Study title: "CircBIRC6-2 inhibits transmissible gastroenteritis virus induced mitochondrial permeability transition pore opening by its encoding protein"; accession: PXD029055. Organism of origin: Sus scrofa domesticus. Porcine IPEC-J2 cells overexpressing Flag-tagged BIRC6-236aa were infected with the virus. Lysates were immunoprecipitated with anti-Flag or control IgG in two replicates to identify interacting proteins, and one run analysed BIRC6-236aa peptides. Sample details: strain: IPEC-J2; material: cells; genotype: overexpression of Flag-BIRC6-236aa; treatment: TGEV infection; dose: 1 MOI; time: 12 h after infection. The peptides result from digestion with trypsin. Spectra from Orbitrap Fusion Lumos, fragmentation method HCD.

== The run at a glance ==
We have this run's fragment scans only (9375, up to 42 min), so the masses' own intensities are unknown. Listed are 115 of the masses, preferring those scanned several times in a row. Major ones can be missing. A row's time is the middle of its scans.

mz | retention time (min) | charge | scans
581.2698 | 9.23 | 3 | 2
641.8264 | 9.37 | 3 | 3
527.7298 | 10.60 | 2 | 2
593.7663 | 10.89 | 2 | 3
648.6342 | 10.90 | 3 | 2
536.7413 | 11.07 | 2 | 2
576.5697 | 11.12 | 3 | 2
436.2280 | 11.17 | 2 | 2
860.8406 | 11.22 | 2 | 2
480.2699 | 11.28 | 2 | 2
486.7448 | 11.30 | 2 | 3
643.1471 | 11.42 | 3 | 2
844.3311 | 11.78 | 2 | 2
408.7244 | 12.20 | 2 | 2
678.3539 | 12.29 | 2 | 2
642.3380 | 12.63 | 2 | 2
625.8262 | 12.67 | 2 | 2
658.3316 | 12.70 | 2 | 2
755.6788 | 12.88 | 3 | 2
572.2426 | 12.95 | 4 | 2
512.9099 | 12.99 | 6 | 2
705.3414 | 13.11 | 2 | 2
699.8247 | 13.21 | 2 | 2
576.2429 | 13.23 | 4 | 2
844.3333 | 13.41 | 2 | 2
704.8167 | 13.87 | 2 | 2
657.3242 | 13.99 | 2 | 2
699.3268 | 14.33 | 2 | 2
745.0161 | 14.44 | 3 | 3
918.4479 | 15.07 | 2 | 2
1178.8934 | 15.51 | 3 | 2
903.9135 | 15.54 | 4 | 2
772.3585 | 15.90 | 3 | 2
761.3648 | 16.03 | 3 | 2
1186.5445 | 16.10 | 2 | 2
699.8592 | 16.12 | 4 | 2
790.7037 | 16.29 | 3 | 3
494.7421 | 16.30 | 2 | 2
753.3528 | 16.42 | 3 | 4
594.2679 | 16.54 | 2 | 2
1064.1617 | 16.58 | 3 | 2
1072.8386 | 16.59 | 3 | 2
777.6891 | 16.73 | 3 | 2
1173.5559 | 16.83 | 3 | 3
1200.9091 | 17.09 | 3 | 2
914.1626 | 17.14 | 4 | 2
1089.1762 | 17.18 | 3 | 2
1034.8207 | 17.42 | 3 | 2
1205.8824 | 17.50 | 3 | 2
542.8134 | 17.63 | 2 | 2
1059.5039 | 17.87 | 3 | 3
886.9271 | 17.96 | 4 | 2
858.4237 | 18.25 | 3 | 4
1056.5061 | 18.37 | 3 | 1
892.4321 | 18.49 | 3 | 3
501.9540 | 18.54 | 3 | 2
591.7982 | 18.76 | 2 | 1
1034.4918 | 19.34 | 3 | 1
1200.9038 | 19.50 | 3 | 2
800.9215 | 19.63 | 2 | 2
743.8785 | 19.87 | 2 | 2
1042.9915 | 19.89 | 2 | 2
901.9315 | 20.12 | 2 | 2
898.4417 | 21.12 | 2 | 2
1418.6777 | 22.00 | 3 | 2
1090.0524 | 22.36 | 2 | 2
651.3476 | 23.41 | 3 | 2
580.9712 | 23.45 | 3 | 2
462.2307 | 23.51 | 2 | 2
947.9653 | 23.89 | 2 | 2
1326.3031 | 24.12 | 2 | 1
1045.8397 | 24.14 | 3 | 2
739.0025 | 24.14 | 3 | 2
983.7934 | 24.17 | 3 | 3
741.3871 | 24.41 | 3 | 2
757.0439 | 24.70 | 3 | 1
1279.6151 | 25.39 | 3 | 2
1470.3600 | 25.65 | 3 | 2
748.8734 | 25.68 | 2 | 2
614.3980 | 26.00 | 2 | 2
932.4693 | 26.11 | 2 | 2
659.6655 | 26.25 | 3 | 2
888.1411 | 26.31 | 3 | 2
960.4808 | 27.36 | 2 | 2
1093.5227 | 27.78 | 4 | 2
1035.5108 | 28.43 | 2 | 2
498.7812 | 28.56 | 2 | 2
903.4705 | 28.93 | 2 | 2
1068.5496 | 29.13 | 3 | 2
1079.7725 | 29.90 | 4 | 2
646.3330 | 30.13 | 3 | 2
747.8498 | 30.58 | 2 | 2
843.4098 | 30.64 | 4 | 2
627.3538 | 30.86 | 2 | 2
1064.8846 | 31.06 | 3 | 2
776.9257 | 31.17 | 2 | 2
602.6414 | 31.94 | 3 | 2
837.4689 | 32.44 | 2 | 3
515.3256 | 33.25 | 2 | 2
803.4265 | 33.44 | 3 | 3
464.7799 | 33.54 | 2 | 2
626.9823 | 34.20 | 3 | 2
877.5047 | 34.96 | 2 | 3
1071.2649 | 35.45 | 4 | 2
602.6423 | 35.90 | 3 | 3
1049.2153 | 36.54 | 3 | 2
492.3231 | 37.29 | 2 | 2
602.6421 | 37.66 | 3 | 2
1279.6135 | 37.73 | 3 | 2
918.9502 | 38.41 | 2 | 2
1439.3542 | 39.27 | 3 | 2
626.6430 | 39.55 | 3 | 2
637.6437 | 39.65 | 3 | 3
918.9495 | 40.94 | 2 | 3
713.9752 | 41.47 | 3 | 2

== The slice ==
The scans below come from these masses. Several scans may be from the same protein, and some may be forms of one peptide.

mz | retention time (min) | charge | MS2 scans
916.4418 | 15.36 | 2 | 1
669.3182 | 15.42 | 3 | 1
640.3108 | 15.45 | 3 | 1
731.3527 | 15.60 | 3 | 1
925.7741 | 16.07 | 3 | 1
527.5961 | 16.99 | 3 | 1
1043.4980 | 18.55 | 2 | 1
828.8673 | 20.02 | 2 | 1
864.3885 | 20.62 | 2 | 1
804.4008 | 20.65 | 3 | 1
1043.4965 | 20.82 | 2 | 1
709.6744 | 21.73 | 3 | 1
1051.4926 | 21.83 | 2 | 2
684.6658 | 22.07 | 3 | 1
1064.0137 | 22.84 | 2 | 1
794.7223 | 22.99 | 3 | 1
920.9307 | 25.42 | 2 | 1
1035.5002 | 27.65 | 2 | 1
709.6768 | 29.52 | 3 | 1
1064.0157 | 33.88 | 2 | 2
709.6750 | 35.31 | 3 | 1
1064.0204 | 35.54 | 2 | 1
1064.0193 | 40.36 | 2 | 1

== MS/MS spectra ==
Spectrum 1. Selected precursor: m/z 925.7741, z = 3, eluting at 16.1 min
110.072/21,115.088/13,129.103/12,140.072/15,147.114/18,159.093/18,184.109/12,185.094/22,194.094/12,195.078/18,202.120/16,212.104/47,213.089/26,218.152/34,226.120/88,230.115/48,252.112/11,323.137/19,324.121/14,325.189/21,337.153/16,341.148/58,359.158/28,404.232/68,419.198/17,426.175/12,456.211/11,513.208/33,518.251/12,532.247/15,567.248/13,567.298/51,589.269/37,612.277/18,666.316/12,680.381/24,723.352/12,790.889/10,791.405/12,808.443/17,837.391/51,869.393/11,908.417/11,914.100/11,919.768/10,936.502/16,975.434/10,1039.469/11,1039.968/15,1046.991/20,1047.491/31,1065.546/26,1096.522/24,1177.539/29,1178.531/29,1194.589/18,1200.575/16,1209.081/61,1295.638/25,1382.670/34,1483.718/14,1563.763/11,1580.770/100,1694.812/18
Proposed peptide: QTEPQVSSSHNPTSTEEQQLYWAK (prob. 0.99)
Assignments: 110.072 = imm. H, 129.103 = y_1-H2O, 147.114 = y_1, 159.093 = imm. W, 202.120 = a_2, 212.104 = b_2-H2O, 213.089 = b_2-NH3, 218.152 = y_2, 226.120 = internal PQ, 230.115 = b_2, 252.112 = internal HN, 325.189 = internal PQV, 341.148 = b_3-H2O, 359.158 = b_3, 404.232 = y_3, 426.175 = internal SSHN, 456.211 = b_4, 532.247 = b_10-H2O++, 567.248 = b_5-NH3, 567.298 = y_4, 589.269 = b_11-H2O++, 666.316 = b_6-NH3, 680.381 = y_5, 790.889 = y_13++, 808.443 = y_6, 919.768 = precursor-H2O+++, 936.502 = y_7, 975.434 = b_18-H2O++, 1039.469 = b_19-H2O++, 1039.968 = b_19-H2O++ iso1, 1046.991 = y_18++, 1047.491 = y_18++ iso1, 1065.546 = y_8, 1096.522 = y_19++, 1177.539 = b_11-H2O, 1194.589 = y_9, 1200.575 = y_21-NH3++, 1209.081 = y_21++, 1295.638 = y_10, 1382.670 = y_11, 1483.718 = y_12, 1580.770 = y_13, 1694.812 = y_14

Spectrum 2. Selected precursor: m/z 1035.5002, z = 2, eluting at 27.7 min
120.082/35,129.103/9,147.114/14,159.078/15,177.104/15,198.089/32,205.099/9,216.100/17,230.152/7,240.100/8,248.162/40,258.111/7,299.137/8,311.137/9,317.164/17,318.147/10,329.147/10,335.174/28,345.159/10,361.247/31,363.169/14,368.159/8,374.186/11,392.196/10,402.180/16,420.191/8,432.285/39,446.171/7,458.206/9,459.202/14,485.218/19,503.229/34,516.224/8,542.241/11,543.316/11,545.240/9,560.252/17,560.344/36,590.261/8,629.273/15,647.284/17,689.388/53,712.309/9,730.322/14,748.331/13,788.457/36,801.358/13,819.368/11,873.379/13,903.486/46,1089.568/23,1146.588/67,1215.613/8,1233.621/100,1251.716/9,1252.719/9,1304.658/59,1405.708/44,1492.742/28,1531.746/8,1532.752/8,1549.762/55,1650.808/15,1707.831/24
Proposed peptide: GTGFGTGSTASGWDVEQALTK (prob. 0.99)
Assignments: 120.082 = imm. F, 129.103 = y_1-H2O, 147.114 = y_1, 159.078 = b_2, 177.104 = internal GF-CO, 198.089 = b_3-H2O, 205.099 = internal GF, 216.100 = b_3, 230.152 = y_2-H2O, 240.100 = internal EQ-H2O, 248.162 = y_2, 258.111 = internal EQ, 311.137 = internal EQA-H2O, 329.147 = internal EQA, 335.174 = a_4, 345.159 = b_4-H2O, 361.247 = y_3, 363.169 = b_4, 392.196 = a_5, 402.180 = b_5-H2O, 420.191 = b_5, 432.285 = y_4, 446.171 = internal SGWD, 458.206 = internal GWDV, 503.229 = b_6-H2O, 543.316 = y_5-NH3, 560.252 = b_7-H2O, 560.344 = y_5, 647.284 = b_8-H2O, 689.388 = y_6, 748.331 = b_9-H2O, 788.457 = y_7, 819.368 = b_10-H2O, 903.486 = y_8, 1089.568 = y_9, 1146.588 = y_10, 1215.613 = y_11-H2O, 1233.621 = y_11, 1304.658 = y_12, 1405.708 = y_13, 1492.742 = y_14, 1531.746 = y_15-H2O, 1532.752 = y_15-H2O iso1, 1549.762 = y_15, 1650.808 = y_16, 1707.831 = y_17

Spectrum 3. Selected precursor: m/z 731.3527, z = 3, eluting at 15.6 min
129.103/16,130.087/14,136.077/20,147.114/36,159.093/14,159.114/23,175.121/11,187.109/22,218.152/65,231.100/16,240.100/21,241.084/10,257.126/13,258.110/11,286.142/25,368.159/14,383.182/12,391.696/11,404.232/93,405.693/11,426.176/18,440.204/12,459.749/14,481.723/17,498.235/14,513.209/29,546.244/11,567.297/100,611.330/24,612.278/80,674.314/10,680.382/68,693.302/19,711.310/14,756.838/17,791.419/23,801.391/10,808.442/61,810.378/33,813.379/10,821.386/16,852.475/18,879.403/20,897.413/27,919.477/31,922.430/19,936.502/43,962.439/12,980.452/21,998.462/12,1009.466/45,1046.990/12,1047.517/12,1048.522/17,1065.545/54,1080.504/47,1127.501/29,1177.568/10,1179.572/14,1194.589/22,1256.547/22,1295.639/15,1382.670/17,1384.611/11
Relative to scan 1, this peptide measures about 583.26 Da lighter. Shared peaks include that scan's y_5, y_6, y_7, y_8, y_9, y_10, y_11 and y_18++.
Proposed peptide: VSSSHNPTSTEEQQLYWAK (prob. 0.99)
Assignments: 129.103 = y_1-H2O, 130.087 = y_1-NH3, 136.077 = imm. Y, 147.114 = y_1, 159.093 = imm. W, 159.114 = a_2, 187.109 = b_2, 218.152 = y_2, 231.100 = internal TE, 240.100 = internal EQ-H2O, 257.126 = internal QQ, 258.110 = internal EQ, 286.142 = internal PTS, 404.232 = y_3, 405.693 = b_8++, 426.176 = internal SSHN, 440.204 = b_9-H2O++, 498.235 = b_5, 567.297 = y_4, 612.278 = b_6, 680.382 = y_5, 756.838 = b_14++, 791.419 = y_6-NH3, 808.442 = y_6, 810.378 = b_8, 813.379 = b_15++, 879.403 = b_9-H2O, 897.413 = b_9, 919.477 = y_7-NH3, 936.502 = y_7, 980.452 = b_10-H2O, 998.462 = b_10, 1046.990 = y_18++, 1048.522 = y_8-NH3, 1065.545 = y_8, 1127.501 = b_11, 1177.568 = y_9-NH3, 1194.589 = y_9, 1256.547 = b_12, 1295.639 = y_10, 1382.670 = y_11, 1384.611 = b_13

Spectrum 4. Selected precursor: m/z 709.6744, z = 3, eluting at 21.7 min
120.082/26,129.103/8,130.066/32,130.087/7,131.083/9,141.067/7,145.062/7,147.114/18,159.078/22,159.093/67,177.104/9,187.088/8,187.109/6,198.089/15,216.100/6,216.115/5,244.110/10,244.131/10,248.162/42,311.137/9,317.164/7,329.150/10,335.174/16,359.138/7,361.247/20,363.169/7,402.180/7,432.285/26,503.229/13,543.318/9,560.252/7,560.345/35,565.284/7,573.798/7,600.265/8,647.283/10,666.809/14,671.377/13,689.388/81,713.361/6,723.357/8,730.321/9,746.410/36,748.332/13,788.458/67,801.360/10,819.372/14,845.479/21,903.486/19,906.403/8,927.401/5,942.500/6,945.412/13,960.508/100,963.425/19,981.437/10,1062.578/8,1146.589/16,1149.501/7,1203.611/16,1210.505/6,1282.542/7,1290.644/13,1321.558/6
Against scan 2, the neutral mass is about 57.02 Da heavier. Shared peaks include scan 2's b_4, y_1, y_2, y_3, y_4, y_5, y_6 and y_7. Moved by the same mass: scan 2's y_8 to 960.508, y_9 to 1146.589, y_10 to 1203.611, y_11 to 1290.644.
Proposed peptide: GTGFGTGSTASGWD[Carbamidomethyl]VEQALTK (prob. 0.65) or GTGFGTGSTASGWDVE[Carbamidomethyl]QALTK (prob. 0.05)
These differ only in where the modification sits.
Assignments (first sequence): 120.082 = imm. F, 129.103 = y_1-H2O, 130.087 = y_1-NH3, 131.083 = a_2, 141.067 = b_2-H2O, 145.062 = internal GS, 147.114 = y_1, 159.078 = b_2, 159.093 = imm. W, 198.089 = b_3-H2O, 216.100 = b_3, 216.115 = internal GW-CO, 244.110 = internal GW, 248.162 = y_2, 311.137 = internal EQA-H2O, 329.150 = internal EQA, 335.174 = a_4, 359.138 = internal WD[Carbamidomethyl], 361.247 = y_3, 363.169 = b_4, 402.180 = b_5-H2O, 432.285 = y_4, 503.229 = b_6-H2O, 543.318 = y_5-NH3, 560.252 = b_7-H2O, 560.345 = y_5, 565.284 = y_9-NH3++, 573.798 = y_9++, 647.283 = b_8-H2O, 671.377 = y_6-H2O, 689.388 = y_6, 723.357 = y_13-NH3++, 748.332 = b_9-H2O, 788.458 = y_7, 819.372 = b_10-H2O, 906.403 = b_11-H2O, 942.500 = y_8-H2O, 960.508 = y_8, 963.425 = b_12-H2O, 981.437 = b_12, 1146.589 = y_9, 1149.501 = b_13-H2O, 1203.611 = y_10, 1290.644 = y_11, 1321.558 = b_14-H2O

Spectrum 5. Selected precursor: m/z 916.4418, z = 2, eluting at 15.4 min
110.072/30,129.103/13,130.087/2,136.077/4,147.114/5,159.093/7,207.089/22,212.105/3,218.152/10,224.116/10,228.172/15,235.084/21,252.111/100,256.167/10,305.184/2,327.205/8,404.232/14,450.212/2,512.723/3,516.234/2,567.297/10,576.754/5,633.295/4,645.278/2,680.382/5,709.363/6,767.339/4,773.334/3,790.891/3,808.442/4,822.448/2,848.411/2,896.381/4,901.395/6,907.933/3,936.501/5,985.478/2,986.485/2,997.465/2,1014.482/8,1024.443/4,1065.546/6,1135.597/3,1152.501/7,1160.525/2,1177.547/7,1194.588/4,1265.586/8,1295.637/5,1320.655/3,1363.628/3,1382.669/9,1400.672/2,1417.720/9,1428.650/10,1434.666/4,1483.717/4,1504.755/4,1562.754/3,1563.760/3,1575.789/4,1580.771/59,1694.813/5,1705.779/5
Relative to scan 3, this peptide measures about 360.17 Da lighter. Recurring here: scan 3's y_4, y_5, y_6, y_7, y_8, y_9, y_10 and y_11. Shifted by that mass: scan 3's b_6 to 252.111 (b_2 here), b_8 to 450.212 (b_4 here), b_11 to 767.339 (b_7 here), b_12 to 896.381 (b_8 here), b_13 to 1024.443 (b_9 here).
Proposed peptide: HNPTSTEEQQLYWAK (prob. 0.99)
Assignments: 110.072 = imm. H, 129.103 = y_1-H2O, 130.087 = y_1-NH3, 136.077 = imm. Y, 147.114 = y_1, 159.093 = imm. W, 212.105 = internal NP, 218.152 = y_2, 224.116 = a_2, 235.084 = b_2-NH3, 252.111 = b_2, 404.232 = y_3, 450.212 = b_4, 512.723 = b_9++, 516.234 = internal PTSTE, 567.297 = y_4, 576.754 = b_10++, 633.295 = b_11++, 645.278 = internal PTSTEE, 680.382 = y_5, 767.339 = b_7, 790.891 = y_13++, 808.442 = y_6, 896.381 = b_8, 907.933 = precursor-NH3++, 936.501 = y_7, 1024.443 = b_9, 1065.546 = y_8, 1152.501 = b_10, 1194.588 = y_9, 1265.586 = b_11, 1295.637 = y_10, 1382.669 = y_11, 1428.650 = b_12, 1483.717 = y_12, 1562.754 = y_13-H2O, 1563.760 = y_13-H2O iso1, 1580.771 = y_13, 1694.813 = y_14

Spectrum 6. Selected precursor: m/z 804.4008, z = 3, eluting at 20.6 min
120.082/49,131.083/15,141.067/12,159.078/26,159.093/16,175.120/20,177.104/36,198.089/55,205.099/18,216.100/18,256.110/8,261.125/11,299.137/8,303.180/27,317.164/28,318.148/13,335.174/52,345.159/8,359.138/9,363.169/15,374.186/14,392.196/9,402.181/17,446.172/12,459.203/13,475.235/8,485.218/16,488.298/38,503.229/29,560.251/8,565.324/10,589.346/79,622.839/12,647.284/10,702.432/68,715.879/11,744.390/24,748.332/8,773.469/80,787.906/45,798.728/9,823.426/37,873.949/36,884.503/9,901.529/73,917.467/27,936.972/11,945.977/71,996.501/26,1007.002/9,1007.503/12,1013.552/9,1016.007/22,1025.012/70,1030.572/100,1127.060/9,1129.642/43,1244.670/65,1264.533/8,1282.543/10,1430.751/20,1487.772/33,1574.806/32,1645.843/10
Relative to scan 2, the neutral mass is about 341.19 Da heavier. Shared peaks include scan 2's b_2, b_3 and b_4. Moved by the same mass: scan 2's y_1 to 488.298 (y_3 here), y_2 to 589.346 (y_4 here), y_3 to 702.432 (y_5 here), y_4 to 773.469 (y_6 here), y_5 to 901.529 (y_7 here).
Proposed peptide: GTGFGTGSTASGWDVEQALTK[Carbamidomethyl]QR (prob. 0.90)
Assignments: 120.082 = imm. F, 131.083 = a_2, 141.067 = b_2-H2O, 159.078 = b_2, 159.093 = imm. W, 175.120 = y_1, 177.104 = internal GF-CO, 198.089 = b_3-H2O, 205.099 = internal GF, 216.100 = b_3, 303.180 = y_2, 335.174 = a_4, 345.159 = b_4-H2O, 359.138 = internal GWD, 363.169 = b_4, 402.181 = b_5-H2O, 446.172 = internal SGWD, 488.298 = y_3, 503.229 = b_6-H2O, 560.251 = b_7-H2O, 565.324 = y_9++, 589.346 = y_4, 622.839 = y_10++, 647.284 = b_8-H2O, 702.432 = y_5, 715.879 = y_11++, 744.390 = y_12++, 748.332 = b_9-H2O, 773.469 = y_6, 787.906 = y_13++, 798.728 = precursor-NH3+++, 823.426 = y_14++, 873.949 = y_15++, 884.503 = y_7-NH3, 901.529 = y_7, 917.467 = y_16++, 936.972 = y_17-H2O++, 945.977 = y_17++, 996.501 = y_18++, 1013.552 = y_8-NH3, 1016.007 = y_19-H2O++, 1025.012 = y_19++, 1030.572 = y_8, 1127.060 = y_21++, 1129.642 = y_9, 1244.670 = y_10, 1264.533 = b_14-H2O, 1282.543 = b_14, 1430.751 = y_11, 1487.772 = y_12, 1574.806 = y_13, 1645.843 = y_14

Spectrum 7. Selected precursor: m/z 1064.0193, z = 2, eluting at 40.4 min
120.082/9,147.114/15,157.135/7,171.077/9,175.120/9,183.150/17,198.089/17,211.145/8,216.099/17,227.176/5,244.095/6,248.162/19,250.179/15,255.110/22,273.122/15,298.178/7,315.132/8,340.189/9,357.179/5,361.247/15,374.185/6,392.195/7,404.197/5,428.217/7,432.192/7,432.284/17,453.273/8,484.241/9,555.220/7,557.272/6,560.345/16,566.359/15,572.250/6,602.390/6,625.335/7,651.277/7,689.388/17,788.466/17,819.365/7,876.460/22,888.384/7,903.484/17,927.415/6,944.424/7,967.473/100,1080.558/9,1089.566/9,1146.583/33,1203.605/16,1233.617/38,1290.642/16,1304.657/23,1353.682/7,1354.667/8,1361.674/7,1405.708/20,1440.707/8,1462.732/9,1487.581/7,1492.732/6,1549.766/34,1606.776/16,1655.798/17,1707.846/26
Proposed peptide: not identified

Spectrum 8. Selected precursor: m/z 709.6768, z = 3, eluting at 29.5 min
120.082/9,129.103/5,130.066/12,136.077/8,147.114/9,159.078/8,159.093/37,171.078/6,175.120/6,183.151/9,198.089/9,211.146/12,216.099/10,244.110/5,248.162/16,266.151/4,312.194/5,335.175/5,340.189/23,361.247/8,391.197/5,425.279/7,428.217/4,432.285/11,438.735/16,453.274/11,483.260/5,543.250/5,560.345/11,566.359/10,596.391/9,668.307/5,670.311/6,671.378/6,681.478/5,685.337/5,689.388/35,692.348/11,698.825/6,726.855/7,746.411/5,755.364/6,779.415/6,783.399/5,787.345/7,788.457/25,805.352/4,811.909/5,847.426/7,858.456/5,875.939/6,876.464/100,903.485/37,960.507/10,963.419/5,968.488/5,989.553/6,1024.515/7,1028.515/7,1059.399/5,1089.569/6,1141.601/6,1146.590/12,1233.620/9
Proposed peptide: [Carbamidomethyl]-GTGFGTGSTASGWDVEQALTK (prob. 0.30)
Assignments: 120.082 = imm. F, 129.103 = y_1-H2O, 147.114 = y_1, 159.093 = imm. W, 198.089 = b_2-H2O, 216.099 = b_2, 248.162 = y_2, 361.247 = y_3, 428.217 = internal VEQA, 432.285 = y_4, 560.345 = y_5, 671.378 = y_6-H2O, 689.388 = y_6, 788.457 = y_7, 805.352 = b_9-H2O, 903.485 = y_8, 963.419 = b_11-H2O, 1089.569 = y_9, 1146.590 = y_10, 1233.620 = y_11

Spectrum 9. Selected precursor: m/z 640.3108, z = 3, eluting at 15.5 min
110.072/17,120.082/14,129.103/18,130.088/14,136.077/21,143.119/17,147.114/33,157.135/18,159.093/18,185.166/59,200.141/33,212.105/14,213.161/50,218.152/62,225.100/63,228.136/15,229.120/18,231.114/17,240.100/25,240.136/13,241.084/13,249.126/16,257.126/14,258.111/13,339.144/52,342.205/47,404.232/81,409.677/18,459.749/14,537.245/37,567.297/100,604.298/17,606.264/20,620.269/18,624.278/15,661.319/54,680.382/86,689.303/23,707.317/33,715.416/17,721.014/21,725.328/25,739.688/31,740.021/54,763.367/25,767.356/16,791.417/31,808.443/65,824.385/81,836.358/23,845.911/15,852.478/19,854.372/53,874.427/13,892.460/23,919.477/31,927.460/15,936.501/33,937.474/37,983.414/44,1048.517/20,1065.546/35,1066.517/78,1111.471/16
Compared with scan 5, this peptide measures about 87.04 Da heavier. The peaks in common include scan 5's y_1, y_2, y_3, y_4, y_5, y_6, y_7 and y_8. Shifted by that mass: scan 5's b_2 to 339.144 (b_3 here), b_4 to 537.245 (b_5 here), b_7 to 854.372 (b_8 here), b_8 to 983.414 (b_9 here), b_9 to 1111.471 (b_10 here).
Proposed peptide: SHNPTSTEEQQLYWAK (prob. 0.99)
Assignments: 110.072 = imm. H, 129.103 = y_1-H2O, 130.088 = y_1-NH3, 136.077 = imm. Y, 147.114 = y_1, 159.093 = imm. W, 200.141 = y_2-H2O, 212.105 = internal NP, 218.152 = y_2, 225.100 = b_2, 240.100 = internal EQ-H2O, 257.126 = internal QQ, 258.111 = internal EQ, 339.144 = b_3, 404.232 = y_3, 537.245 = b_5, 567.297 = y_4, 606.264 = b_6-H2O, 620.269 = b_11++, 624.278 = b_6, 680.382 = y_5, 707.317 = b_7-H2O, 725.328 = b_7, 791.417 = y_6-NH3, 808.443 = y_6, 836.358 = b_8-H2O, 854.372 = b_8, 919.477 = y_7-NH3, 936.501 = y_7, 983.414 = b_9, 1048.517 = y_8-NH3, 1065.546 = y_8, 1111.471 = b_10

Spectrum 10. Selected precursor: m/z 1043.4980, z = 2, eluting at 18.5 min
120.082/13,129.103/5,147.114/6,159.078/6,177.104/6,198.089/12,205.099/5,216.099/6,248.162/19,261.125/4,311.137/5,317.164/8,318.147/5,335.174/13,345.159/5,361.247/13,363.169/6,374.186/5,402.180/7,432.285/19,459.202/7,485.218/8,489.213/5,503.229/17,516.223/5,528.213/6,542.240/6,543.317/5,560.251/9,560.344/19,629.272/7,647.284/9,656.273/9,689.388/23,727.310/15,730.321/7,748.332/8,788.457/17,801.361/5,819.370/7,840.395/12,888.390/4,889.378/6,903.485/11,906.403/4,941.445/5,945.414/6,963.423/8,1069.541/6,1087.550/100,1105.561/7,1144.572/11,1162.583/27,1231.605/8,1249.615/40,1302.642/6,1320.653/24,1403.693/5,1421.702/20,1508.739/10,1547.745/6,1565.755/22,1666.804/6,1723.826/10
Against scan 2, the neutral mass is about 16.00 Da heavier. Recurring here: that scan's y_1, y_2, y_3, y_4, y_5, y_6, y_7 and y_8. Moved by the same mass: scan 2's y_9 to 1105.561, y_10 to 1162.583, y_11 to 1249.615, y_12 to 1320.653, y_13 to 1421.702.
Proposed peptide: GTGFGTGSTASGW[Oxidation]DVEQALTK (prob. 0.90)
Assignments: 120.082 = imm. F, 129.103 = y_1-H2O, 147.114 = y_1, 159.078 = b_2, 177.104 = internal GF-CO, 198.089 = b_3-H2O, 205.099 = internal GF, 216.099 = b_3, 248.162 = y_2, 335.174 = a_4, 345.159 = b_4-H2O, 361.247 = y_3, 363.169 = b_4, 402.180 = b_5-H2O, 432.285 = y_4, 503.229 = b_6-H2O, 543.317 = y_5-NH3, 560.251 = b_7-H2O, 560.344 = y_5, 647.284 = b_8-H2O, 689.388 = y_6, 748.332 = b_9-H2O, 788.457 = y_7, 819.370 = b_10-H2O, 903.485 = y_8, 906.403 = b_11-H2O, 963.423 = b_12-H2O, 1087.550 = y_9-H2O, 1105.561 = y_9, 1144.572 = y_10-H2O, 1162.583 = y_10, 1231.605 = y_11-H2O, 1249.615 = y_11, 1302.642 = y_12-H2O, 1320.653 = y_12, 1403.693 = y_13-H2O, 1421.702 = y_13, 1508.739 = y_14, 1547.745 = y_15-H2O, 1565.755 = y_15, 1666.804 = y_16, 1723.826 = y_17

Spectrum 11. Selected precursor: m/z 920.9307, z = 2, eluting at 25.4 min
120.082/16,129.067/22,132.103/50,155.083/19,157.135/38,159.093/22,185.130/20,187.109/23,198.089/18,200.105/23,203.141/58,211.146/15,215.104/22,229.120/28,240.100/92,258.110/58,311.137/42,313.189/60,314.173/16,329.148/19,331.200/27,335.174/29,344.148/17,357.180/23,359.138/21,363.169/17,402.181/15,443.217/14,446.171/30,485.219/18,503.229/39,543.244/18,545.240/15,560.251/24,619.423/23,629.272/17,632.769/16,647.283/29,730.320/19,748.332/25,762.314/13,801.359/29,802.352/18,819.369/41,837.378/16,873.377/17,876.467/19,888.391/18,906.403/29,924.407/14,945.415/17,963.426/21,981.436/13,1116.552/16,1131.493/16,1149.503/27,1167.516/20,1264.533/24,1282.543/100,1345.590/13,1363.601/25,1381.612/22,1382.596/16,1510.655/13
Compared with scan 2, this peptide measures about 229.14 Da lighter. Recurring here: scan 2's b_4. Moved by the same mass: that scan's y_3 to 132.103 (y_1 here), y_4 to 203.141 (y_2 here), y_5 to 331.200 (y_3 here).
Proposed peptide: GTGFGTGSTASGWDVEQAL (prob. 0.99)
Assignments: 120.082 = imm. F, 132.103 = y_1, 159.093 = imm. W, 185.130 = y_2-H2O, 187.109 = internal DV-CO, 198.089 = b_3-H2O, 200.105 = internal QA, 203.141 = y_2, 215.104 = internal DV, 229.120 = internal VE, 240.100 = internal EQ-H2O, 258.110 = internal EQ, 311.137 = internal EQA-H2O, 313.189 = y_3-H2O, 314.173 = y_3-NH3, 329.148 = internal EQA, 331.200 = y_3, 335.174 = a_4, 344.148 = internal DVE, 357.180 = internal VEQ, 359.138 = internal GWD, 363.169 = b_4, 402.181 = b_5-H2O, 443.217 = y_4-NH3, 446.171 = internal SGWD, 503.229 = b_6-H2O, 560.251 = b_7-H2O, 647.283 = b_8-H2O, 748.332 = b_9-H2O, 819.369 = b_10-H2O, 837.378 = b_10, 906.403 = b_11-H2O, 924.407 = b_11, 963.426 = b_12-H2O, 981.436 = b_12, 1149.503 = b_13-H2O, 1167.516 = b_13, 1264.533 = b_14-H2O, 1282.543 = b_14, 1363.601 = b_15-H2O, 1381.612 = b_15, 1510.655 = b_16

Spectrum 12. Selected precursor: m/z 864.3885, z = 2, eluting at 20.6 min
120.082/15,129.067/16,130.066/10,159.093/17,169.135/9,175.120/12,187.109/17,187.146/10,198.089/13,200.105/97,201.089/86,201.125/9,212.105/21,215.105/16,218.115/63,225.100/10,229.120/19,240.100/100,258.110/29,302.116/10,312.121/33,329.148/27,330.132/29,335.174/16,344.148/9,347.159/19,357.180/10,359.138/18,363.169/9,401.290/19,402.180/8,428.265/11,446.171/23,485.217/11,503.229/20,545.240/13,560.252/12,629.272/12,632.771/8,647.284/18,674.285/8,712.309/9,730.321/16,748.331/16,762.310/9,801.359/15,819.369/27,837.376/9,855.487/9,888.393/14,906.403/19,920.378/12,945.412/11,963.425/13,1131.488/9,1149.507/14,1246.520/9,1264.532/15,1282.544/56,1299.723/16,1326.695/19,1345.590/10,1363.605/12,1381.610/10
Against scan 11, the neutral mass is about 113.08 Da lighter. Recurring here: scan 11's b_4, b_10, b_14 and b_15. Moved by the same mass: scan 11's y_3 to 218.115 (y_2 here).
Proposed peptide: GTGFGTGSTASGWDVEQA (prob. 0.90)
Assignments: 120.082 = imm. F, 159.093 = imm. W, 187.109 = internal DV-CO, 198.089 = b_3-H2O, 200.105 = y_2-H2O, 201.089 = y_2-NH3, 201.125 = internal VE-CO, 215.105 = internal DV, 218.115 = y_2, 229.120 = internal VE, 240.100 = internal EQ-H2O, 258.110 = internal EQ, 302.116 = internal WD, 329.148 = y_3-H2O, 330.132 = y_3-NH3, 335.174 = a_4, 344.148 = internal DVE, 347.159 = y_3, 357.180 = internal VEQ, 359.138 = internal GWD, 363.169 = b_4, 402.180 = b_5-H2O, 446.171 = internal SGWD, 503.229 = b_6-H2O, 560.252 = b_7-H2O, 647.284 = b_8-H2O, 748.331 = b_9-H2O, 819.369 = b_10-H2O, 837.376 = b_10, 906.403 = b_11-H2O, 963.425 = b_12-H2O, 1149.507 = b_13-H2O, 1264.532 = b_14-H2O, 1282.544 = b_14, 1363.605 = b_15-H2O, 1381.610 = b_15

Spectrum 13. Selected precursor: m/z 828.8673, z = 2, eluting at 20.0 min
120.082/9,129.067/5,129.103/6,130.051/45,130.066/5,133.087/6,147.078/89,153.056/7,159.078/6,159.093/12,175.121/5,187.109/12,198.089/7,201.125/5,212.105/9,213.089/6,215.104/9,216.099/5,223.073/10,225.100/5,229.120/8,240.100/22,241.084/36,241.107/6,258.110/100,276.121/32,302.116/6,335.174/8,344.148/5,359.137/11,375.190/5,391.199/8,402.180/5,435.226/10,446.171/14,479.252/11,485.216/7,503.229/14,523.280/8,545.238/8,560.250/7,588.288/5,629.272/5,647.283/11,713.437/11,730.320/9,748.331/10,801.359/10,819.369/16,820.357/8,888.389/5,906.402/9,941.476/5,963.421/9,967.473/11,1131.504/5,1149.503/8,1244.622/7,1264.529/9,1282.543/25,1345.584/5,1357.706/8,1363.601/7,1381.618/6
Against scan 12, the neutral mass is about 71.04 Da lighter. Shared peaks include scan 12's b_14 and b_15. Shifted by that mass: that scan's y_2 to 147.078 (y_1 here), y_3 to 276.121 (y_2 here).
Proposed peptide: GTGFGTGSTASGWDVEQ (prob. 0.90)
Assignments: 120.082 = imm. F, 129.067 = y_1-H2O, 130.051 = y_1-NH3, 147.078 = y_1, 159.078 = b_2, 159.093 = imm. W, 187.109 = internal DV-CO, 198.089 = b_3-H2O, 201.125 = internal VE-CO, 215.104 = internal DV, 216.099 = b_3, 229.120 = internal VE, 258.110 = y_2-H2O, 276.121 = y_2, 302.116 = internal WD, 344.148 = internal DVE, 359.137 = internal GWD, 375.190 = y_3, 402.180 = b_5-H2O, 446.171 = internal SGWD, 503.229 = b_6-H2O, 560.250 = b_7-H2O, 647.283 = b_8-H2O, 748.331 = b_9-H2O, 819.369 = b_10-H2O, 820.357 = y_7, 906.402 = b_11-H2O, 963.421 = b_12-H2O, 1149.503 = b_13-H2O, 1264.529 = b_14-H2O, 1282.543 = b_14, 1363.601 = b_15-H2O, 1381.618 = b_15

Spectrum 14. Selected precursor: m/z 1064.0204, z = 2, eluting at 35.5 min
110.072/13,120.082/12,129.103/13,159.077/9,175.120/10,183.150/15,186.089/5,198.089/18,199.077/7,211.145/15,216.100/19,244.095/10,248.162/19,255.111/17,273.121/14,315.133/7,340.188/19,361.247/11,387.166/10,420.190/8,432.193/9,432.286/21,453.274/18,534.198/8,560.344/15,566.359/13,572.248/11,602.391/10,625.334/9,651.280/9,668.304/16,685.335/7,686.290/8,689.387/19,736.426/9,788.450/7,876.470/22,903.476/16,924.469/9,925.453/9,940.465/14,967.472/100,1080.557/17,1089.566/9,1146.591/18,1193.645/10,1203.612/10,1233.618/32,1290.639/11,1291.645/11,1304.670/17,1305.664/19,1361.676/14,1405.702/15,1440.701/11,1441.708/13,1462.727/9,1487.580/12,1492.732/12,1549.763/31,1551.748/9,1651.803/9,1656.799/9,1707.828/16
Proposed peptide: no reliable match

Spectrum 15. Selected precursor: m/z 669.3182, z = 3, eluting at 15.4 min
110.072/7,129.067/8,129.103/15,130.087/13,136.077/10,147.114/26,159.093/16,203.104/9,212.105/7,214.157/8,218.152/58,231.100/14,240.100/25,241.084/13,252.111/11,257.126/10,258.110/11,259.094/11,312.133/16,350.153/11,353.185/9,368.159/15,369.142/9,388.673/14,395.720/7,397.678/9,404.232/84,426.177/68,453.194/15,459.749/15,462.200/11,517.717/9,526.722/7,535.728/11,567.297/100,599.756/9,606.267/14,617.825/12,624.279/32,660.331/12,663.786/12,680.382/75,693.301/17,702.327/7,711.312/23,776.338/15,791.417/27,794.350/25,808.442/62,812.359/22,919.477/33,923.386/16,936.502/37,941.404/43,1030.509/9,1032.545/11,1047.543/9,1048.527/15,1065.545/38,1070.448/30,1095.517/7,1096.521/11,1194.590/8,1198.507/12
Against scan 9, the neutral mass is about 87.02 Da heavier. Shared peaks include that scan's y_1, y_2, y_3, y_4, y_5, y_6, y_7 and y_8. Moved by the same mass: that scan's b_3 to 426.177 (b_4 here), b_5 to 624.279 (b_6 here), b_6 to 711.312 (b_7 here), b_7 to 812.359 (b_8 here), b_8 to 941.404 (b_9 here).
Proposed peptide: SSHNPTSTEEQQLYWAK (prob. 0.99)
Assignments: 110.072 = imm. H, 129.103 = y_1-H2O, 130.087 = y_1-NH3, 136.077 = imm. Y, 147.114 = y_1, 159.093 = imm. W, 203.104 = internal TE-CO, 212.105 = internal NP, 218.152 = y_2, 231.100 = internal TE, 240.100 = internal EQ-H2O, 241.084 = internal EE-H2O, 252.111 = internal HN, 257.126 = internal QQ, 258.110 = internal EQ, 259.094 = internal EE, 312.133 = b_3, 350.153 = internal YW, 397.678 = b_8-H2O++, 404.232 = y_3, 426.177 = b_4, 462.200 = b_9-H2O++, 526.722 = b_10-H2O++, 535.728 = b_10++, 567.297 = y_4, 599.756 = b_11++, 606.267 = b_6-H2O, 624.279 = b_6, 663.786 = b_12++, 680.382 = y_5, 693.301 = b_7-H2O, 711.312 = b_7, 791.417 = y_6-NH3, 794.350 = b_8-H2O, 808.442 = y_6, 812.359 = b_8, 919.477 = y_7-NH3, 923.386 = b_9-H2O, 936.502 = y_7, 941.404 = b_9, 1047.543 = y_8-H2O, 1048.527 = y_8-NH3, 1065.545 = y_8, 1070.448 = b_10, 1194.590 = y_9, 1198.507 = b_11

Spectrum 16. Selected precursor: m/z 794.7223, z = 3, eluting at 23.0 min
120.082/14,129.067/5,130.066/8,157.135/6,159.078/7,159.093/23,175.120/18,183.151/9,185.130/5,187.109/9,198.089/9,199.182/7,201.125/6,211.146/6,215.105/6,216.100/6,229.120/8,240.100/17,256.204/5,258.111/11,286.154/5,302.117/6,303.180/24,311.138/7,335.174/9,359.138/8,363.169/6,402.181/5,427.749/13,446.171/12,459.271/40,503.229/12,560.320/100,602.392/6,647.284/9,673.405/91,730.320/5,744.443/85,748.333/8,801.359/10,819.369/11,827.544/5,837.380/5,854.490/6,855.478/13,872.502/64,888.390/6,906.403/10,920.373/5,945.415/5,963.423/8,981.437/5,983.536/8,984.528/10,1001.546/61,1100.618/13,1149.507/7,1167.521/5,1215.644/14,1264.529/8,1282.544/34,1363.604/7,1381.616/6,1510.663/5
Relative to scan 6, the neutral mass is about 29.04 Da lighter. Shared peaks include that scan's b_2, b_3, b_4, b_14, y_1 and y_2. Moved by the same mass: that scan's y_3 to 459.271, y_4 to 560.320, y_5 to 673.405, y_6 to 744.443, y_7 to 872.502.
Proposed peptide: GTGFGTGSTASGWDVEQALTK[Formyl]QR (prob. 0.90)
Assignments: 120.082 = imm. F, 157.135 = internal AL-CO, 159.078 = b_2, 159.093 = imm. W, 175.120 = y_1, 185.130 = internal AL, 187.109 = internal DV-CO, 198.089 = b_3-H2O, 201.125 = internal VE-CO, 215.105 = internal DV, 216.100 = b_3, 229.120 = internal VE, 240.100 = internal EQ-H2O, 258.111 = internal EQ, 286.154 = y_2-NH3, 302.117 = internal WD, 303.180 = y_2, 335.174 = a_4, 359.138 = internal GWD, 363.169 = b_4, 402.181 = b_5-H2O, 427.749 = y_7-H2O++, 446.171 = internal SGWD, 459.271 = y_3, 503.229 = b_6-H2O, 560.320 = y_4, 647.284 = b_8-H2O, 673.405 = y_5, 744.443 = y_6, 748.333 = b_9-H2O, 819.369 = b_10-H2O, 837.380 = b_10, 854.490 = y_7-H2O, 855.478 = y_7-NH3, 872.502 = y_7, 906.403 = b_11-H2O, 963.423 = b_12-H2O, 981.437 = b_12, 983.536 = y_8-H2O, 984.528 = y_8-NH3, 1001.546 = y_8, 1100.618 = y_9, 1149.507 = b_13-H2O, 1167.521 = b_13, 1215.644 = y_10, 1264.529 = b_14-H2O, 1282.544 = b_14, 1363.604 = b_15-H2O, 1381.616 = b_15, 1510.663 = b_16

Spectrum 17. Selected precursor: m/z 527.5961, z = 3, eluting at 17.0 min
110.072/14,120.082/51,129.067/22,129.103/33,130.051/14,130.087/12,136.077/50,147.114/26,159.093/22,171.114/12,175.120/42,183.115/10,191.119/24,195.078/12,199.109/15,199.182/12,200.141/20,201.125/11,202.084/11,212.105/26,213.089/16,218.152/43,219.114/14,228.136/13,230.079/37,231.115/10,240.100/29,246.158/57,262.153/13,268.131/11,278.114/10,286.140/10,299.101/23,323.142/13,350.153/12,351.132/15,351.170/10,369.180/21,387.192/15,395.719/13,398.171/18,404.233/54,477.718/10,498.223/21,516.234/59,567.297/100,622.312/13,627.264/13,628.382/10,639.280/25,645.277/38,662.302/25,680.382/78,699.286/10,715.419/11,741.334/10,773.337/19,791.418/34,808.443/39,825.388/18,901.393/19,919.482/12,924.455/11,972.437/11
Against scan 5, this peptide measures about 251.10 Da lighter. The peaks in common include scan 5's y_1, y_2, y_3, y_4, y_5 and y_6. Moved by the same mass: that scan's b_4 to 199.109 (b_2 here), b_7 to 516.234 (b_5 here), b_8 to 645.277 (b_6 here), b_9 to 773.337 (b_7 here), b_10 to 901.393 (b_8 here).
Proposed peptide: PTSTEEQQLYWAK (prob. 0.99)
Assignments: 129.103 = y_1-H2O, 130.087 = y_1-NH3, 136.077 = imm. Y, 147.114 = y_1, 159.093 = imm. W, 171.114 = a_2, 199.109 = b_2, 200.141 = y_2-H2O, 201.125 = y_2-NH3, 218.152 = y_2, 268.131 = b_3-H2O, 286.140 = b_3, 350.153 = internal YW, 369.180 = b_4-H2O, 387.192 = b_4, 404.233 = y_3, 498.223 = b_5-H2O, 516.234 = b_5, 567.297 = y_4, 627.264 = b_6-H2O, 645.277 = b_6, 680.382 = y_5, 773.337 = b_7, 791.418 = y_6-NH3, 808.443 = y_6, 901.393 = b_8, 919.482 = y_7-NH3

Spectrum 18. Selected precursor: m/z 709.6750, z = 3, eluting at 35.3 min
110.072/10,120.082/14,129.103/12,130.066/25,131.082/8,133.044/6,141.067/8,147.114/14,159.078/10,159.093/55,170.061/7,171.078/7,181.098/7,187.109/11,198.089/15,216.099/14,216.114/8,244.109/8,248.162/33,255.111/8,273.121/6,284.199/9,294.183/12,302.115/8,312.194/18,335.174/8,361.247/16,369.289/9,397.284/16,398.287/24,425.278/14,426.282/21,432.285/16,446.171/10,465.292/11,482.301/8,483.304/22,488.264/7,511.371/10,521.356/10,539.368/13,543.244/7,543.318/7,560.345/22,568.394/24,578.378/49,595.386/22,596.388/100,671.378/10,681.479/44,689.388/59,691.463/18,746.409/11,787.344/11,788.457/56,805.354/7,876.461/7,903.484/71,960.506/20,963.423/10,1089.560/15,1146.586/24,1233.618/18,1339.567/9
Relative to scan 2, this peptide measures about 57.02 Da heavier. Shared peaks include scan 2's y_4, y_5, y_6, y_7, y_8, y_9, y_10 and y_11. Moved by the same mass: that scan's b_2 to 216.099, b_3 to 273.121.
Proposed peptide: [Carbamidomethyl]-GTGFGTGSTASGWDVEQALTK (prob. 0.55)
Assignments: 120.082 = imm. F, 129.103 = y_1-H2O, 131.082 = internal TG-CO, 141.067 = internal TG-H2O, 147.114 = y_1, 159.078 = internal TG, 159.093 = imm. W, 198.089 = b_2-H2O, 216.099 = b_2, 216.114 = internal GW-CO, 244.109 = internal GW, 248.162 = y_2, 255.111 = b_3-H2O, 273.121 = b_3, 302.115 = internal WD, 361.247 = y_3, 432.285 = y_4, 446.171 = internal SGWD, 543.318 = y_5-NH3, 560.345 = y_5, 671.378 = y_6-H2O, 689.388 = y_6, 788.457 = y_7, 805.354 = b_9-H2O, 903.484 = y_8, 963.423 = b_11-H2O, 1089.560 = y_9, 1146.586 = y_10, 1233.618 = y_11, 1339.567 = b_14

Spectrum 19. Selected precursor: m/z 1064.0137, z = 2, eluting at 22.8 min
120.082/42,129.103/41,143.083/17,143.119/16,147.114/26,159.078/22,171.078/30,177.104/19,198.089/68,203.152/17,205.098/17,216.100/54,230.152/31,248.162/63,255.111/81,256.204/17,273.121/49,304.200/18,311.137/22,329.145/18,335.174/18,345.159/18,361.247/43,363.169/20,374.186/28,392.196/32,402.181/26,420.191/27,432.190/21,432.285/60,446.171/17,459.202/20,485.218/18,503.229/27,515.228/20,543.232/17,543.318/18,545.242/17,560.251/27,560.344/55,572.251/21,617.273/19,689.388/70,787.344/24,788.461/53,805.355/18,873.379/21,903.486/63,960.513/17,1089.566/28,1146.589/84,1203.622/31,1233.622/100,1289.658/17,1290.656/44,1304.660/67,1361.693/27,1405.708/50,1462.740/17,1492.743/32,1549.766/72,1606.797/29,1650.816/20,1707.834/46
Proposed peptide: [Carbamidomethyl]-GTGFGTGSTASGWDVEQALTK (prob. 0.35)
Assignments: 120.082 = imm. F, 129.103 = y_1-H2O, 147.114 = y_1, 159.078 = internal TG, 177.104 = internal GF-CO, 198.089 = b_2-H2O, 205.098 = internal GF, 216.100 = b_2, 230.152 = y_2-H2O, 248.162 = y_2, 255.111 = b_3-H2O, 273.121 = b_3, 361.247 = y_3, 363.169 = internal TGFG, 392.196 = a_4, 402.181 = b_4-H2O, 420.191 = b_4, 432.285 = y_4, 446.171 = internal SGWD, 459.202 = b_5-H2O, 543.318 = y_5-NH3, 560.251 = b_6-H2O, 560.344 = y_5, 617.273 = b_7-H2O, 689.388 = y_6, 788.461 = y_7, 805.355 = b_9-H2O, 903.486 = y_8, 1089.566 = y_9, 1146.589 = y_10, 1233.622 = y_11, 1304.660 = y_12, 1405.708 = y_13, 1492.743 = y_14, 1549.766 = y_15, 1650.816 = y_16, 1707.834 = y_17

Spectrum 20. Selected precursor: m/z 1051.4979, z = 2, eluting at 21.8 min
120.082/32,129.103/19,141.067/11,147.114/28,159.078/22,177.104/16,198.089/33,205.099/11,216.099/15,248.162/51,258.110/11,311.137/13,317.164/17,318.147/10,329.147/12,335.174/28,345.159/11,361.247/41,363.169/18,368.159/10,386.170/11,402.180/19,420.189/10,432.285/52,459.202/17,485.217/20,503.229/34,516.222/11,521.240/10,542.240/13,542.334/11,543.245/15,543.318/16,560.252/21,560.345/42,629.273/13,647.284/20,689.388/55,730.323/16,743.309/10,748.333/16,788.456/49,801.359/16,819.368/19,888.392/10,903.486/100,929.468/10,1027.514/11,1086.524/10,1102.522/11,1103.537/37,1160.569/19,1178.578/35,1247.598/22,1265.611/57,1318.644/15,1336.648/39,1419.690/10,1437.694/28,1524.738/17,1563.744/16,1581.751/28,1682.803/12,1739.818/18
Compared with scan 2, the neutral mass is about 32.00 Da heavier. Shared peaks include that scan's y_1, y_2, y_3, y_4, y_5, y_6, y_7 and y_8. Moved by the same mass: scan 2's y_10 to 1178.578, y_11 to 1265.611, y_12 to 1336.648, y_13 to 1437.694, y_14 to 1524.738.
Proposed peptide: GTGFGTGSTASGW[Dioxidation]DVEQALTK (prob. 0.90)
Assignments: 120.082 = imm. F, 129.103 = y_1-H2O, 141.067 = b_2-H2O, 147.114 = y_1, 159.078 = b_2, 177.104 = internal GF-CO, 198.089 = b_3-H2O, 205.099 = internal GF, 216.099 = b_3, 248.162 = y_2, 258.110 = internal EQ, 311.137 = internal EQA-H2O, 329.147 = internal EQA, 335.174 = a_4, 345.159 = b_4-H2O, 361.247 = y_3, 363.169 = b_4, 402.180 = b_5-H2O, 420.189 = b_5, 432.285 = y_4, 503.229 = b_6-H2O, 521.240 = b_6, 542.334 = y_5-H2O, 543.318 = y_5-NH3, 560.252 = b_7-H2O, 560.345 = y_5, 647.284 = b_8-H2O, 689.388 = y_6, 748.333 = b_9-H2O, 788.456 = y_7, 819.368 = b_10-H2O, 903.486 = y_8, 1103.537 = y_9-H2O, 1160.569 = y_10-H2O, 1178.578 = y_10, 1247.598 = y_11-H2O, 1265.611 = y_11, 1318.644 = y_12-H2O, 1336.648 = y_12, 1419.690 = y_13-H2O, 1437.694 = y_13, 1524.738 = y_14, 1563.744 = y_15-H2O, 1581.751 = y_15, 1682.803 = y_16, 1739.818 = y_17

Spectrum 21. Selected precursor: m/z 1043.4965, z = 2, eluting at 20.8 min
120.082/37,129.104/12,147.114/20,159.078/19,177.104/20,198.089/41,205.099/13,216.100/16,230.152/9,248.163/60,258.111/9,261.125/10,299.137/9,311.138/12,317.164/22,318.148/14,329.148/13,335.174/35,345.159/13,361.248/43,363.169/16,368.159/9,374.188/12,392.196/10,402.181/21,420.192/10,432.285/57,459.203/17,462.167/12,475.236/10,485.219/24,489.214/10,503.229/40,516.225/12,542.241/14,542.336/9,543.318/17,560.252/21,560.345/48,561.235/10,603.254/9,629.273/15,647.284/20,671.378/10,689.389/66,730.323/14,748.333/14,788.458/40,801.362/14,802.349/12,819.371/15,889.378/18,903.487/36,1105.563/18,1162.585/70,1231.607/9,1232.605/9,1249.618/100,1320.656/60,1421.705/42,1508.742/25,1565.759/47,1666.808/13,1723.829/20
Same precursor as scan 10, but 2 min later. The peaks in common include that scan's y_10, y_11, y_12, y_13, y_14, y_15, y_16 and y_17.
Proposed peptide: GTGFGTGSTASGW[Oxidation]DVEQALTK (prob. 0.90)
Assignments: 120.082 = imm. F, 129.104 = y_1-H2O, 147.114 = y_1, 159.078 = b_2, 177.104 = internal GF-CO, 198.089 = b_3-H2O, 205.099 = internal GF, 216.100 = b_3, 230.152 = y_2-H2O, 248.163 = y_2, 258.111 = internal EQ, 311.138 = internal EQA-H2O, 329.148 = internal EQA, 335.174 = a_4, 345.159 = b_4-H2O, 361.248 = y_3, 363.169 = b_4, 392.196 = a_5, 402.181 = b_5-H2O, 420.192 = b_5, 432.285 = y_4, 462.167 = internal SGW[Oxidation]D, 503.229 = b_6-H2O, 542.336 = y_5-H2O, 543.318 = y_5-NH3, 560.252 = b_7-H2O, 560.345 = y_5, 647.284 = b_8-H2O, 671.378 = y_6-H2O, 689.389 = y_6, 748.333 = b_9-H2O, 788.458 = y_7, 819.371 = b_10-H2O, 903.487 = y_8, 1105.563 = y_9, 1162.585 = y_10, 1231.607 = y_11-H2O, 1232.605 = y_11-H2O iso1, 1249.618 = y_11, 1320.656 = y_12, 1421.705 = y_13, 1508.742 = y_14, 1565.759 = y_15, 1666.808 = y_16, 1723.829 = y_17

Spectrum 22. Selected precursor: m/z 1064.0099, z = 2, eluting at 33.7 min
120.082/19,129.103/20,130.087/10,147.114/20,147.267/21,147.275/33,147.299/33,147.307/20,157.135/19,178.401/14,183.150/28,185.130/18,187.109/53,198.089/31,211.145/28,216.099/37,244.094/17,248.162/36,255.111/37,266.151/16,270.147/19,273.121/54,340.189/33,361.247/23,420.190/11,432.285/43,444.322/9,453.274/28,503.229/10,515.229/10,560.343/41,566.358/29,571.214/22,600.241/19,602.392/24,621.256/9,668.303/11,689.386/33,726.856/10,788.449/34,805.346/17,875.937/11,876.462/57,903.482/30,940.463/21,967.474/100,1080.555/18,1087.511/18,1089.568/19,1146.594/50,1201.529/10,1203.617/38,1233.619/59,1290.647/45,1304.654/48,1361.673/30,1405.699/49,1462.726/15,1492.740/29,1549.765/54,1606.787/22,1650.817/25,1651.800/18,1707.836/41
Relative to scan 2, this peptide measures about 57.02 Da heavier. Recurring here: that scan's y_10, y_11, y_12, y_13, y_14, y_15, y_16 and y_17. Moved by the same mass: scan 2's b_2 to 216.099, b_3 to 273.121, b_4 to 420.190.
Proposed peptide: [Carbamidomethyl]-GTGFGTGSTASGWDVEQALTK (prob. 0.65)
Assignments: 120.082 = imm. F, 129.103 = y_1-H2O, 130.087 = y_1-NH3, 147.114 = y_1, 157.135 = internal AL-CO, 185.130 = internal AL, 198.089 = b_2-H2O, 216.099 = b_2, 248.162 = y_2, 255.111 = b_3-H2O, 273.121 = b_3, 361.247 = y_3, 420.190 = b_4, 432.285 = y_4, 560.343 = y_5, 689.386 = y_6, 788.449 = y_7, 805.346 = b_9-H2O, 903.482 = y_8, 1089.568 = y_9, 1146.594 = y_10, 1233.619 = y_11, 1304.654 = y_12, 1405.699 = y_13, 1492.740 = y_14, 1549.765 = y_15, 1650.817 = y_16, 1707.836 = y_17

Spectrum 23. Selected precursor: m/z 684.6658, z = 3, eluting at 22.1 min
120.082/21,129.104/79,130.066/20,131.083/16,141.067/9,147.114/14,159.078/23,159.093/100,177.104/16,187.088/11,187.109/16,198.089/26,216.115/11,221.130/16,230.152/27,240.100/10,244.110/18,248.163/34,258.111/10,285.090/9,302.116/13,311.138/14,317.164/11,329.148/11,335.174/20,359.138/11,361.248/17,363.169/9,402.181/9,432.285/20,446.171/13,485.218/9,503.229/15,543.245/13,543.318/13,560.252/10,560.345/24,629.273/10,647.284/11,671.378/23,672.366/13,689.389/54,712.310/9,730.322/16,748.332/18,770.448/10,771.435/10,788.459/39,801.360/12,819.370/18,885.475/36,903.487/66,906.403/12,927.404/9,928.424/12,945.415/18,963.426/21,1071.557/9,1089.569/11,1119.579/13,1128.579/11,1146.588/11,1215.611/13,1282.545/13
Compared with scan 2, the neutral mass is about 18.01 Da lighter. The peaks in common include that scan's y_3, y_4, y_5, y_6, y_7, y_8, y_9 and y_10.
Proposed peptide: GTGFGT[Dehydrated]GSTASGWDVEQALTK (prob. 0.80)
Assignments: 120.082 = imm. F, 129.104 = y_1-H2O, 131.083 = a_2, 141.067 = b_2-H2O, 147.114 = y_1, 159.078 = b_2, 159.093 = imm. W, 198.089 = b_3-H2O, 216.115 = internal GW-CO, 230.152 = y_2-H2O, 240.100 = internal EQ-H2O, 244.110 = internal GW, 248.163 = y_2, 258.111 = internal EQ, 302.116 = internal WD, 311.138 = internal EQA-H2O, 329.148 = internal EQA, 335.174 = a_4, 359.138 = internal GWD, 361.248 = y_3, 363.169 = b_4, 402.181 = b_5-H2O, 432.285 = y_4, 446.171 = internal SGWD, 485.218 = b_6-H2O, 503.229 = b_6, 543.318 = y_5-NH3, 560.252 = b_7, 560.345 = y_5, 629.273 = b_8-H2O, 647.284 = b_8, 671.378 = y_6-H2O, 672.366 = y_6-NH3, 689.389 = y_6, 730.322 = b_9-H2O, 748.332 = b_9, 770.448 = y_7-H2O, 771.435 = y_7-NH3, 788.459 = y_7, 801.360 = b_10-H2O, 819.370 = b_10, 885.475 = y_8-H2O, 903.487 = y_8, 906.403 = b_11, 945.415 = b_12-H2O, 963.426 = b_12, 1071.557 = y_9-H2O, 1089.569 = y_9, 1128.579 = y_10-H2O, 1146.588 = y_10, 1215.611 = y_11-H2O

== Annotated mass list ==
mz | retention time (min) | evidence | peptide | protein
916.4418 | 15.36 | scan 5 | HNPTSTEEQQLYWAK | Dual E2 ubiquitin-conjugating enzyme/E3 ubiquitin-protein ligase BIRC6 (A0A4X1TAP8)
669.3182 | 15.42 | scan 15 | SSHNPTSTEEQQLYWAK | Dual E2 ubiquitin-conjugating enzyme/E3 ubiquitin-protein ligase BIRC6 (A0A4X1TAP8)
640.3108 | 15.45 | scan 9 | SHNPTSTEEQQLYWAK | Dual E2 ubiquitin-conjugating enzyme/E3 ubiquitin-protein ligase BIRC6 (A0A4X1TAP8)
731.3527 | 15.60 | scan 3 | VSSSHNPTSTEEQQLYWAK | Dual E2 ubiquitin-conjugating enzyme/E3 ubiquitin-protein ligase BIRC6 (A0A4X1TAP8)
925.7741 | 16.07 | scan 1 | QTEPQVSSSHNPTSTEEQQLYWAK | Dual E2 ubiquitin-conjugating enzyme/E3 ubiquitin-protein ligase BIRC6 (A0A4X1TAP8)
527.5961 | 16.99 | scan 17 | PTSTEEQQLYWAK | Dual E2 ubiquitin-conjugating enzyme/E3 ubiquitin-protein ligase BIRC6 (A0A4X1TAP8)
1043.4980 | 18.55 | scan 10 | GTGFGTGSTASGW[Oxidation]DVEQALTK | Dual E2 ubiquitin-conjugating enzyme/E3 ubiquitin-protein ligase BIRC6 (A0A4X1TAP8)
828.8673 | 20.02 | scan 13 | GTGFGTGSTASGWDVEQ | Dual E2 ubiquitin-conjugating enzyme/E3 ubiquitin-protein ligase BIRC6 (A0A4X1TAP8)
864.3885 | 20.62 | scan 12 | GTGFGTGSTASGWDVEQA | Dual E2 ubiquitin-conjugating enzyme/E3 ubiquitin-protein ligase BIRC6 (A0A4X1TAP8)
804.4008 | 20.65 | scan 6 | GTGFGTGSTASGWDVEQALTK[Carbamidomethyl]QR | Dual E2 ubiquitin-conjugating enzyme/E3 ubiquitin-protein ligase BIRC6 (A0A4X1TAP8)
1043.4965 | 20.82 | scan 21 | GTGFGTGSTASGW[Oxidation]DVEQALTK | Dual E2 ubiquitin-conjugating enzyme/E3 ubiquitin-protein ligase BIRC6 (A0A4X1TAP8)
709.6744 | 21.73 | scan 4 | GTGFGTGSTASGWD[Carbamidomethyl]VEQALTK (uncertain) | Dual E2 ubiquitin-conjugating enzyme/E3 ubiquitin-protein ligase BIRC6 (A0A4X1TAP8), if the peptide is right
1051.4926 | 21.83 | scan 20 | GTGFGTGSTASGW[Dioxidation]DVEQALTK | Dual E2 ubiquitin-conjugating enzyme/E3 ubiquitin-protein ligase BIRC6 (A0A4X1TAP8)
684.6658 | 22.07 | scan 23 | GTGFGT[Dehydrated]GSTASGWDVEQALTK (uncertain) | Dual E2 ubiquitin-conjugating enzyme/E3 ubiquitin-protein ligase BIRC6 (A0A4X1TAP8), if the peptide is right
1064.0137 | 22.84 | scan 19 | [Carbamidomethyl]-GTGFGTGSTASGWDVEQALTK (only a guess) | Dual E2 ubiquitin-conjugating enzyme/E3 ubiquitin-protein ligase BIRC6 (A0A4X1TAP8), if the peptide is right
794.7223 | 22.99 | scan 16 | GTGFGTGSTASGWDVEQALTK[Formyl]QR | Dual E2 ubiquitin-conjugating enzyme/E3 ubiquitin-protein ligase BIRC6 (A0A4X1TAP8)
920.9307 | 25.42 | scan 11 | GTGFGTGSTASGWDVEQAL | Dual E2 ubiquitin-conjugating enzyme/E3 ubiquitin-protein ligase BIRC6 (A0A4X1TAP8)
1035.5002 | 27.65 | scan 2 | GTGFGTGSTASGWDVEQALTK | Dual E2 ubiquitin-conjugating enzyme/E3 ubiquitin-protein ligase BIRC6 (A0A4X1TAP8)
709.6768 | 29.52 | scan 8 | [Carbamidomethyl]-GTGFGTGSTASGWDVEQALTK (only a guess) | Dual E2 ubiquitin-conjugating enzyme/E3 ubiquitin-protein ligase BIRC6 (A0A4X1TAP8), if the peptide is right
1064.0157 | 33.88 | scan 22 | [Carbamidomethyl]-GTGFGTGSTASGWDVEQALTK (uncertain) | Dual E2 ubiquitin-conjugating enzyme/E3 ubiquitin-protein ligase BIRC6 (A0A4X1TAP8), if the peptide is right
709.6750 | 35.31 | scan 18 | [Carbamidomethyl]-GTGFGTGSTASGWDVEQALTK (uncertain) | Dual E2 ubiquitin-conjugating enzyme/E3 ubiquitin-protein ligase BIRC6 (A0A4X1TAP8), if the peptide is right
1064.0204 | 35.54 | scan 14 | unknown | -
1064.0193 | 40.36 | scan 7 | unknown | -

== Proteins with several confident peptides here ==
- Scans 1, 2, 3, 5, 6, 9, 10, 11, 12, 13, 15, 16, 17, 20 and 21: 11 peptides of Dual E2 ubiquitin-conjugating enzyme/E3 ubiquitin-protein ligase BIRC6 (A0A4X1TAP8). These scans cover residues 4299-4345 of its 4888 residues. Scans 4, 8, 18, 19, 22 and 23 may belong here too.